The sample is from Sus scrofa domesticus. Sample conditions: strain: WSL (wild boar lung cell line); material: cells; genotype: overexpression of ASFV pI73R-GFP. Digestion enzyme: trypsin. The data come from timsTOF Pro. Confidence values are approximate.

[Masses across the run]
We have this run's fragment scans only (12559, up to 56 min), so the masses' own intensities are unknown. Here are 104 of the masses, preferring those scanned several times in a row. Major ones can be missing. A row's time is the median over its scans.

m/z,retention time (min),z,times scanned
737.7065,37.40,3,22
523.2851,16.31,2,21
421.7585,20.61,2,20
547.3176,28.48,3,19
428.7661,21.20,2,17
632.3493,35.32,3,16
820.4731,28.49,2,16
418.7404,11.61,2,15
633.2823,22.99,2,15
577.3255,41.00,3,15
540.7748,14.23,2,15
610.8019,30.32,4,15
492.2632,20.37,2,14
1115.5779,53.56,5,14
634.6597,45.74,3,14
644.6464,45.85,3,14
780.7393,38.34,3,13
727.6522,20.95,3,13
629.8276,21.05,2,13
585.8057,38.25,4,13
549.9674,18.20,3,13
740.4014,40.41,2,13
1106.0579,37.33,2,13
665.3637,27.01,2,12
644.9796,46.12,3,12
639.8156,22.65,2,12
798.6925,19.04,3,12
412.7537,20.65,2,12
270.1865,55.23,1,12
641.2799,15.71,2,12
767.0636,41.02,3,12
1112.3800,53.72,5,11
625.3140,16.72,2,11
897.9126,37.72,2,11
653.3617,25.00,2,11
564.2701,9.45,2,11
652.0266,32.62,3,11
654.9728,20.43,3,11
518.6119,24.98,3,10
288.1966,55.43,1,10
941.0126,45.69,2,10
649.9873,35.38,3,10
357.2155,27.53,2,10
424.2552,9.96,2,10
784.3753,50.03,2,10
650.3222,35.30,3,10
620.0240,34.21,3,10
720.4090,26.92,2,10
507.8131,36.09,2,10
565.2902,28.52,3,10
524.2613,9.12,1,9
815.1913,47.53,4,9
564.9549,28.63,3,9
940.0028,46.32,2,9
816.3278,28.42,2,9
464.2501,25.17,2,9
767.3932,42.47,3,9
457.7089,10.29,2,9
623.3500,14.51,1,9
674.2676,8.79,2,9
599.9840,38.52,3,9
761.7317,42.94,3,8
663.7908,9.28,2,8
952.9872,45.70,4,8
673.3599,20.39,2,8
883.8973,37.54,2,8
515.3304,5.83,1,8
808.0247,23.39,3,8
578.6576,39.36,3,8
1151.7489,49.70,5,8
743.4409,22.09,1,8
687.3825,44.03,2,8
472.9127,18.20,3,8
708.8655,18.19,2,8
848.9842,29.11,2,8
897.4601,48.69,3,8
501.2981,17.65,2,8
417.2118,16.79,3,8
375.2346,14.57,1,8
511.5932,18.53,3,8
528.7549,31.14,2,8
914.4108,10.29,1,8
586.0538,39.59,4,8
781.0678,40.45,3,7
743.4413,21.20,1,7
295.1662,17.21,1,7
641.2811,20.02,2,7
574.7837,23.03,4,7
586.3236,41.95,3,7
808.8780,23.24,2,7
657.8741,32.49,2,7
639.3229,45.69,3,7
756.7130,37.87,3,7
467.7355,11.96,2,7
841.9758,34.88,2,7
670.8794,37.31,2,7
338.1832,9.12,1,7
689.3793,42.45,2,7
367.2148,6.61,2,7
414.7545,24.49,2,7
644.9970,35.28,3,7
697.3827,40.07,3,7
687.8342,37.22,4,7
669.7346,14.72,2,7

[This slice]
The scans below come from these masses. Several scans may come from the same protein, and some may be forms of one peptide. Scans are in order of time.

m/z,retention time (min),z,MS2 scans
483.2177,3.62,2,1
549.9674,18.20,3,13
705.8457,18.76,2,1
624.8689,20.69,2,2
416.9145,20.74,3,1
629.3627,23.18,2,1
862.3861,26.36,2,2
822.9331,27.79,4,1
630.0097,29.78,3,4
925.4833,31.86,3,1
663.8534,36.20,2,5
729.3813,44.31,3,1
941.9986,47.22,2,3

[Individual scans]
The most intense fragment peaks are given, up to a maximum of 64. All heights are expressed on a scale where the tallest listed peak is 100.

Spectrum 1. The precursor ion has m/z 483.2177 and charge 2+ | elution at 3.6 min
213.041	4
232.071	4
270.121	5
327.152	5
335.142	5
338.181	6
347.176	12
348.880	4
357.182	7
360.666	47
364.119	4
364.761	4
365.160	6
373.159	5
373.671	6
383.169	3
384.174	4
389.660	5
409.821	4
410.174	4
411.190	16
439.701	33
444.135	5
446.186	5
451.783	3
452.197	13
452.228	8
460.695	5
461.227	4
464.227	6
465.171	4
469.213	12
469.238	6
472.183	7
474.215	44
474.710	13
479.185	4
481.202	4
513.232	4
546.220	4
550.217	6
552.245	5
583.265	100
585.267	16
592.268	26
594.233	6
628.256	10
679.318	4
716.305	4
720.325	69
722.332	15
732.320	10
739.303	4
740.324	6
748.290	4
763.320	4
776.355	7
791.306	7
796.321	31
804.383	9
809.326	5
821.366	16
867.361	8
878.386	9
Candidate: SGTHNMYR [99%]
From: Large ribosomal subunit protein eL20 (RPL18A, A0A287APR1)
Peak annotations: y2 338.181; y4 583.265; y5 720.325; y5^2+ 360.666; y6 821.366; y6^2+ 411.190; y7 878.386; y7^2+ 439.701; b4 383.169; b6 628.256; b7 791.306; y3-NH3 452.197; b4-H2O 365.160; a7 763.320; p-H2O^2+ 474.215; p-NH3^2+ 474.710

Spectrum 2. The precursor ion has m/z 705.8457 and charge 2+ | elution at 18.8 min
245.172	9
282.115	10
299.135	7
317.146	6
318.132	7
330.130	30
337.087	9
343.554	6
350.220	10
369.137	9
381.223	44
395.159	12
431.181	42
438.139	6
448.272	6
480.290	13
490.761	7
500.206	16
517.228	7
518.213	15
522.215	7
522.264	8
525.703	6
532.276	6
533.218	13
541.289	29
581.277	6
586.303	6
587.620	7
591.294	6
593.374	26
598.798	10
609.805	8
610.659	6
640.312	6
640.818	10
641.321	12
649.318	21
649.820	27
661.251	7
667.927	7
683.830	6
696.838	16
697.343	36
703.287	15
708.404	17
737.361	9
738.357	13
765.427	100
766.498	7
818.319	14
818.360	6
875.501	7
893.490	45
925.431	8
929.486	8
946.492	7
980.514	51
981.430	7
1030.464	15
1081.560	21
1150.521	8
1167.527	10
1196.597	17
Candidate: (ac)-ATDTSQGDLVHPK [99%]
From: Heterochromatin protein 1-binding protein 3 (HP1BP3, A0A8D1JHF8)
Peak annotations: y3 381.223; y4 480.290; y5 593.374; y6 708.404; y7 765.427; y8 893.490; y9 980.514; y9^2+ 490.761; y10 1081.560; y10^2+ 541.289; y11 1196.597; y11^2+ 598.798; y12^2+ 649.318; b3 330.130; b4 431.181; b5 518.213; b7 703.287; b8 818.319; b10 1030.464; b11 1167.527; y10-H2O^2+ 532.276; y12-H2O^2+ 640.312; y12-NH3^2+ 640.818; b5-H2O 500.206; b11-NH3 1150.521; p-H2O^2+ 696.838; p-NH3^2+ 697.343; internal-TSQ-H2O 299.135; internal-TSQ 317.146; internal-TDT 318.132; internal-LVH 350.220; y12-NH3^2+ 13C 641.321; y12^2+ 13C 649.820

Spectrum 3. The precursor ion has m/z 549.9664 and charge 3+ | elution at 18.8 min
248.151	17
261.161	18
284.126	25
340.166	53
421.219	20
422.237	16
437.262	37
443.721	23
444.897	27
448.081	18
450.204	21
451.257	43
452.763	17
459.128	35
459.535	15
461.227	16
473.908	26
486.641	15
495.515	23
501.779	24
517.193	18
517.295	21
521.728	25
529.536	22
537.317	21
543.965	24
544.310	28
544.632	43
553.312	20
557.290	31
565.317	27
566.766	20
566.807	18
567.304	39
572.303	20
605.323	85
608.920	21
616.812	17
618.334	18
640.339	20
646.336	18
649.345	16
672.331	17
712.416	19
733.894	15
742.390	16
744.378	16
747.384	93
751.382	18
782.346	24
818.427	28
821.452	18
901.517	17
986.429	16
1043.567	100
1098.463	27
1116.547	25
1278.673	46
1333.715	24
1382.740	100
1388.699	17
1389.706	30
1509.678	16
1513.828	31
Candidate: unassigned

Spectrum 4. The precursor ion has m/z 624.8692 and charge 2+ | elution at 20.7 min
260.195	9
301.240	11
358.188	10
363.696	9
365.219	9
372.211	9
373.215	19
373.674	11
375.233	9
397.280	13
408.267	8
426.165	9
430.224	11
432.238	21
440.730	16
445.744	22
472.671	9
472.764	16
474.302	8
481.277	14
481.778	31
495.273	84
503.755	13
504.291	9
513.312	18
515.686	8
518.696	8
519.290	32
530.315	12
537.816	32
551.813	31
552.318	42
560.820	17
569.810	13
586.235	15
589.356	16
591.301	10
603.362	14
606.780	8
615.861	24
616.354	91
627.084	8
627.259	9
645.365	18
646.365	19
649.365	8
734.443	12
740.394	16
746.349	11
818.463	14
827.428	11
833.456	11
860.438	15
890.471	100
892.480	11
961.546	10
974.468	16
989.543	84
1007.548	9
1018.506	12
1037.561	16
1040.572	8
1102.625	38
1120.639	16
Candidate: KIDRFTEVLK [99%]
From: Large ribosomal subunit protein uL13 (A0A8D1MQP2)
Peak annotations: y2 260.195; y5 589.356; y8 1007.548; y9 1120.639; y9^2+ 560.820; b4 513.312; b7 890.471; b7^2+ 445.744; b8 989.543; b8^2+ 495.273; b9 1102.625; b9^2+ 551.813; b6-H2O^2+ 372.211; a8 961.546; p-H2O^2+ 615.861; p-NH3^2+ 616.354; b9^2+ 13C 552.318

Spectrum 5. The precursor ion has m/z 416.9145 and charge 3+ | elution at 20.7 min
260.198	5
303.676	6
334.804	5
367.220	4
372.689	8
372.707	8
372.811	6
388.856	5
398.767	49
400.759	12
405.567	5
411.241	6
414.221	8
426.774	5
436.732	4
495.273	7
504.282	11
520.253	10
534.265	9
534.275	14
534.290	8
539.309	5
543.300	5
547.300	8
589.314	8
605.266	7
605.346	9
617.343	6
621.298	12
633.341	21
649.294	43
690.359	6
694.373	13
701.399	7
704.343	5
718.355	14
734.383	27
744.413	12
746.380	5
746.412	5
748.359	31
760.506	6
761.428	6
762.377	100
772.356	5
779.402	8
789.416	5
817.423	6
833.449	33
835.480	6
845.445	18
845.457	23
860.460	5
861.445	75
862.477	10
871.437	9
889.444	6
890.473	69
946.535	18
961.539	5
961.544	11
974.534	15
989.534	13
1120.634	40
The same neutral mass and time as scan 4, whose b7, b8, b8^2+, y2 and y9 recur. So this is probably the same peptide, although on its own this scan gives no match.
Candidate: unassigned

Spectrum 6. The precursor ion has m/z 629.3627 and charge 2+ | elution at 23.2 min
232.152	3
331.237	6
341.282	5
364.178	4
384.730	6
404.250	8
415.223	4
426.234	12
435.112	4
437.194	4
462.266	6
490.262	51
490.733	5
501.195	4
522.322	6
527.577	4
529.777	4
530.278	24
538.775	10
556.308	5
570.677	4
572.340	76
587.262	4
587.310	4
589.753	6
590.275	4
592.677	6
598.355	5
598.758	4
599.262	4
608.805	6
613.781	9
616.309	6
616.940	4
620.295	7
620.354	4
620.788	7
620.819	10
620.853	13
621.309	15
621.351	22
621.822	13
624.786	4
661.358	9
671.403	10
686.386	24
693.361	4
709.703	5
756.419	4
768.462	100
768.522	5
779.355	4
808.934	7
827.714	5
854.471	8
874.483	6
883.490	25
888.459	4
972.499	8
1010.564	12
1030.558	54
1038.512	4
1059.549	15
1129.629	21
Candidate: KVFDPVPAGVTK [99%]
From: ATP-dependent RNA helicase A (DHX9, A0A8D1SV51)
Peak annotations: y4 404.250; y6 572.340; y7 671.403; y8 768.462; y8^2+ 384.730; y9 883.490; y10 1030.558; y11 1129.629; b4 490.262; b5 587.310; b6 686.386; b8 854.471; b10 1010.564; b11^2+ 556.308; p-H2O^2+ 620.354; p-NH3^2+ 620.853; internal-PAGVT 426.234

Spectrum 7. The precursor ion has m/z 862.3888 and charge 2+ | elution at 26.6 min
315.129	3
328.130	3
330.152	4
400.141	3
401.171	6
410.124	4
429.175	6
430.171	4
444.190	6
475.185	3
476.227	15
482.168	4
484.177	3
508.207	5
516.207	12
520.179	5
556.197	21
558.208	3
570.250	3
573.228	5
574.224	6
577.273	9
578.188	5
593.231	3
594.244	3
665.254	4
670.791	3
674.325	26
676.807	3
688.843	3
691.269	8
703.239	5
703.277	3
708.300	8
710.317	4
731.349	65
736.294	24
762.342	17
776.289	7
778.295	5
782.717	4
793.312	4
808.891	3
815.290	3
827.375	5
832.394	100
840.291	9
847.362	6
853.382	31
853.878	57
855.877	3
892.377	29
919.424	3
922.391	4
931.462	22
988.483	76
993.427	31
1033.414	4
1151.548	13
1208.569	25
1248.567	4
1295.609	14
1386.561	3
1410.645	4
Candidate: AENNSGYGVTGPTWDR [99%]
From: ATP-dependent RNA helicase A (DHX9, A0A8D1SV51)
Peak annotations: y3 476.227; y4 577.273; y5 674.325; y6 731.349; y7 832.394; y8 931.462; y9 988.483; y10 1151.548; y11 1208.569; y12 1295.609; y14^2+ 762.342; b3 315.129; b4 429.175; b5 516.207; b6 573.228; b7 736.294; b8 793.312; b9 892.377; b10 993.427; b13 1248.567; b6-NH3 556.197; b8-NH3 776.289; b11-NH3 1033.414; a7 708.300; p-H2O^2+ 853.382; p-NH3^2+ 853.878

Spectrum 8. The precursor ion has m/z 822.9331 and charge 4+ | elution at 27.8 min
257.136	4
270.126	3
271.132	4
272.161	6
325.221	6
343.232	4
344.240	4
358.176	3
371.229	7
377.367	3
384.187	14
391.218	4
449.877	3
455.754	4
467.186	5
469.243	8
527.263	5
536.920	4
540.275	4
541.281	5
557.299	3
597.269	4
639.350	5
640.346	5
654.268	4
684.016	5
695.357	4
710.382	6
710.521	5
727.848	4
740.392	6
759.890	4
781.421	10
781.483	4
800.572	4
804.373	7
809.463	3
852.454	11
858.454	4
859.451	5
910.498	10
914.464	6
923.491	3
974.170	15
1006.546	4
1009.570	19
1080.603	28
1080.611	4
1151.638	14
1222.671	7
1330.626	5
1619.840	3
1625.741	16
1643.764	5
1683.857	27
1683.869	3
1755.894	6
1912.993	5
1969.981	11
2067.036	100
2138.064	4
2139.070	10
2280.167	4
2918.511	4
Candidate: LASVPSGGAVAVAAAPGSAAPAAGSAPAAAEEKKEEK [90%]
From: Large ribosomal subunit protein P2 (A0A480VEA4)
Peak annotations: y17 1683.857; y21 1969.981; y22 2067.036; y23 2138.064; y25 2280.167; y33 2918.511; b3 272.161; b4 371.229; b9 740.392; b11 910.498; b12 1009.570; b13 1080.603; b14 1151.638; b15 1222.671; a4 343.232; internal-PGSAA 384.187; internal-PSGGAV 469.243

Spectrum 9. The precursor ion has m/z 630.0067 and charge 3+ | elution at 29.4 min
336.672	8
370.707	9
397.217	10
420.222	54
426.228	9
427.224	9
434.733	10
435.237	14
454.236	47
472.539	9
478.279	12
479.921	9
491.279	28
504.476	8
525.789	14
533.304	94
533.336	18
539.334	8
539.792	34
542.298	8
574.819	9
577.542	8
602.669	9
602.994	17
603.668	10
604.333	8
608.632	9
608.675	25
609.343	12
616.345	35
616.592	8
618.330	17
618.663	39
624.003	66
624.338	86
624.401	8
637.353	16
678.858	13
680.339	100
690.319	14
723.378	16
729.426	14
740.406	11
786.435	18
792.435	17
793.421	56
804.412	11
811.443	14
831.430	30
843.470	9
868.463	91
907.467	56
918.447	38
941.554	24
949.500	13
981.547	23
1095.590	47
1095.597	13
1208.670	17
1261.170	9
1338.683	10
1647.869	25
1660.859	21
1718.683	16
Candidate: QISRPSAAGINLM(ox)IGSTR [90%]
From: ATP-dependent RNA helicase A (DHX9, A0A8D1SV51)
Peak annotations: y4 420.222; y5 533.304; y6 680.339; y7 793.421; y7^2+ 397.217; y8 907.467; y8^2+ 454.236; b7 740.406; b7^2+ 370.707; b8 811.443; b9 868.463; b9^2+ 434.733; b10 981.547; b10^2+ 491.279; b11 1095.590; b12 1208.670; y6-CH4SO 616.345; y7-CH4SO 729.426; y8-CH4SO 843.470; b7-NH3 723.378; b9-NH3^2+ 426.228; b11-NH3^2+ 539.792; b13-NH3 1338.683; p-CH4SO^3+ 608.675; p-H2O^3+ 624.003; p-NH3^3+ 624.338

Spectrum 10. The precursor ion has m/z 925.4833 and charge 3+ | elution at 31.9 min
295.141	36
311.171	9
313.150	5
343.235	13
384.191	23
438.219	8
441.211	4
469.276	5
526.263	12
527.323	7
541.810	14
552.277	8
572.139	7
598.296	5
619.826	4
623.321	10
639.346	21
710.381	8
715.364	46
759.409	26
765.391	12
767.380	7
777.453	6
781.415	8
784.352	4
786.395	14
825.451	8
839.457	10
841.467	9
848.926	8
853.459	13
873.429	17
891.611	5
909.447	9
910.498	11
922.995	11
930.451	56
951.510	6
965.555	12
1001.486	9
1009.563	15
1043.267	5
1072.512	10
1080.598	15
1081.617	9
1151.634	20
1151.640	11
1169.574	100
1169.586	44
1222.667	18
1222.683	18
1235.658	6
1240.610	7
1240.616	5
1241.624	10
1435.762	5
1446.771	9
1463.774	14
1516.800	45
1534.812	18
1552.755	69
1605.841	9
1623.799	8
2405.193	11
Against scan 8, this peptide measures about 514.28 Da lighter. Shared peaks include scan 8's b11, b12, b13, b14 and b15. Moved by the same mass: scan 8's y17 to 1169.574 (y13 here), y22 to 1552.755 (y18 here), y23 to 1623.799 (y19 here).
Candidate: LASVPSGGAVAVAAAPGSAAPAAGSAPAAAEEK [90%]
From: Large ribosomal subunit protein P2 (A0A480VEA4)
Peak annotations: y7 715.364; y8 786.395; y9 873.429; y10 930.451; y11 1001.486; y12 1072.512; y13 1169.574; y14 1240.616; y18 1552.755; y19 1623.799; b10 839.457; b11 910.498; b12 1009.563; b13 1080.598; b14 1151.640; b15 1222.683; b18 1463.774; b19 1534.812; b20 1605.841; b19-H2O 1516.800; internal-AAAP 311.171; internal-APGS 313.150

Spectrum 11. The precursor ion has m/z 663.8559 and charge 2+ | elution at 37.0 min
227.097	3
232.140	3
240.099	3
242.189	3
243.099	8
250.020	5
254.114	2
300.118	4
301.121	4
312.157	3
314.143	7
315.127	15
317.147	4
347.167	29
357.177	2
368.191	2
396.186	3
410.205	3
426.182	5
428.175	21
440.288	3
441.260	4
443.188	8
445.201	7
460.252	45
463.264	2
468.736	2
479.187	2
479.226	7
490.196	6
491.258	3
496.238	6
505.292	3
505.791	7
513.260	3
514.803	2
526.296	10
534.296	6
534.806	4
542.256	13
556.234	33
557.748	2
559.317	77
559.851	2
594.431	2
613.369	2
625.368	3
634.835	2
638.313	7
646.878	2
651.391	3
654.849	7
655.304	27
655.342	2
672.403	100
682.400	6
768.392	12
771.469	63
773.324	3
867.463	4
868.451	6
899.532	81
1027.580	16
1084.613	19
Candidate: (ac)-AEGQQVLVLDGR [99%]
From: Large ribosomal subunit protein uL13 (A0A8D1MQP2)
Peak annotations: y2 232.140; y3 347.167; y4 460.252; y5 559.317; y6 672.403; y7 771.469; y8 899.532; y9 1027.580; y10 1084.613; b2 243.099; b3 300.118; b4 428.175; b5 556.234; b6 655.304; b7 768.392; b8 867.463; y8-H2O^2+ 441.260; y9-H2O^2+ 505.292; y9-NH3^2+ 505.791; y10-NH3^2+ 534.296; p-H2O^2+ 654.849; p-NH3^2+ 655.342; internal-GQQ 314.143; internal-EGQ 315.127; internal-QVLV 440.288; internal-EGQQ 443.188

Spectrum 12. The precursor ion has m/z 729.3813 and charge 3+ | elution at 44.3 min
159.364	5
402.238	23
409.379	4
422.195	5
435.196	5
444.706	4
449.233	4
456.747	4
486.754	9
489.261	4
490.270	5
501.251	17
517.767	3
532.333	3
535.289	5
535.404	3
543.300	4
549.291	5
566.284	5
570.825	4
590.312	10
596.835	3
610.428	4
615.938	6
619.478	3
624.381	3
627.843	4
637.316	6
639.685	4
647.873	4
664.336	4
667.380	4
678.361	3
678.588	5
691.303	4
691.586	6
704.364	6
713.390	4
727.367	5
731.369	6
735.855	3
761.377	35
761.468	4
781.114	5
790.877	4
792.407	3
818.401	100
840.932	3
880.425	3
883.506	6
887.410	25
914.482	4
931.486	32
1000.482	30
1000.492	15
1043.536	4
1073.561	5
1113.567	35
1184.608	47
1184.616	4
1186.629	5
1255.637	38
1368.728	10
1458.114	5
Candidate: M(ox)RYVASYLLAALGGNTSPSAK [99%]
From: Large ribosomal subunit protein P2 (A0A480VEA4)
Peak annotations: y4 402.238; y5 489.261; y6 590.312; y7 704.364; y8 761.377; y9 818.401; y10 931.486; y12 1073.561; y13 1186.629; b4 566.284; b5 637.316; b7 887.410; b8 1000.492; b9 1113.567; b10 1184.616; b11 1255.637; b12 1368.728; b13^2+ 713.390; b7-H2O^2+ 435.196; b16-NH3^2+ 840.932

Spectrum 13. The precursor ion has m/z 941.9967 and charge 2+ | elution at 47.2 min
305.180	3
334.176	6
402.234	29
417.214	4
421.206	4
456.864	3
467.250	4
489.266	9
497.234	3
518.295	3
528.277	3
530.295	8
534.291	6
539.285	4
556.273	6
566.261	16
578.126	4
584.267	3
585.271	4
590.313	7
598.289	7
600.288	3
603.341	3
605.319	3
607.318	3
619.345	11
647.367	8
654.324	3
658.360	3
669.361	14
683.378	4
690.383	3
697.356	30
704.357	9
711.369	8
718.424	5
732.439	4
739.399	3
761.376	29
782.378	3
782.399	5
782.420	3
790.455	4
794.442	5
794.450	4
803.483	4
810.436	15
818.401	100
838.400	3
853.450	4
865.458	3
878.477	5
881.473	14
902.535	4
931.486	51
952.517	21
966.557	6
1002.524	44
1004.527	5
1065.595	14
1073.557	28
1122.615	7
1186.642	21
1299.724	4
Against scan 12, the neutral mass is about 303.14 Da lighter. Shared peaks include that scan's y5, y6, y7, y8, y9, y10, y12 and y13. Moved by the same mass: that scan's b5 to 334.176 (b3 here), b7 to 584.267 (b5 here), b8 to 697.356 (b6 here), b9 to 810.436 (b7 here), b10 to 881.473 (b8 here).
Candidate: YVASYLLAALGGNTSPSAK [99%]
From: Large ribosomal subunit protein P2 (A0A480VEA4)
Peak annotations: y3 305.180; y4 402.234; y5 489.266; y6 590.313; y7 704.357; y8 761.376; y9 818.401; y10 931.486; y11 1002.524; y12 1073.557; y13 1186.642; y14 1299.724; b3 334.176; b4 421.206; b5 584.267; b6 697.356; b7 810.436; b8 881.473; b9 952.517; b10 1065.595; b11 1122.615; y12-H2O^2+ 528.277; b5-H2O 566.261; a5 556.273; a6 669.361

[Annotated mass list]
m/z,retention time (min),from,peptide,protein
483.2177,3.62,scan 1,SGTHNMYR,RPL18A
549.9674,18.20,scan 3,unlabelled,-
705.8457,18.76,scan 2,(ac)-ATDTSQGDLVHPK,HP1BP3
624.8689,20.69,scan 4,KIDRFTEVLK,Large ribosomal subunit protein uL13 (A0A8D1MQP2)
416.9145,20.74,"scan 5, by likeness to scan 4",KIDRFTEVLK,Large ribosomal subunit protein uL13 (A0A8D1MQP2)
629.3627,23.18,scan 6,KVFDPVPAGVTK,DHX9
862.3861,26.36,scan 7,AENNSGYGVTGPTWDR,DHX9
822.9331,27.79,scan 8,LASVPSGGAVAVAAAPGSAAPAAGSAPAAAEEKKEEK,Large ribosomal subunit protein P2 (A0A480VEA4)
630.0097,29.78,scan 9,QISRPSAAGINLM(ox)IGSTR,DHX9
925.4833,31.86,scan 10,LASVPSGGAVAVAAAPGSAAPAAGSAPAAAEEK,Large ribosomal subunit protein P2 (A0A480VEA4)
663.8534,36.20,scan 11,(ac)-AEGQQVLVLDGR,Large ribosomal subunit protein uL13 (A0A8D1MQP2)
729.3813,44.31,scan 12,M(ox)RYVASYLLAALGGNTSPSAK,Large ribosomal subunit protein P2 (A0A480VEA4)
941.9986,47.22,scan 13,YVASYLLAALGGNTSPSAK,Large ribosomal subunit protein P2 (A0A480VEA4)

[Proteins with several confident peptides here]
- Scans 4 and 11: 2 peptides of Large ribosomal subunit protein uL13 (A0A8D1MQP2). These scans cover residues 79-90 and 266-275 of its 281 residues.
- Scans 6, 7 and 9: 3 peptides of ATP-dependent RNA helicase A (DHX9, A0A8D1SV51). These scans cover residues 122-137, 693-704 and 1133-1150 of its 1408 residues.
- Scans 8, 10, 12 and 13: 4 peptides of Large ribosomal subunit protein P2 (A0A480VEA4). These scans cover residues 80-100 and 141-177 of its 194 residues.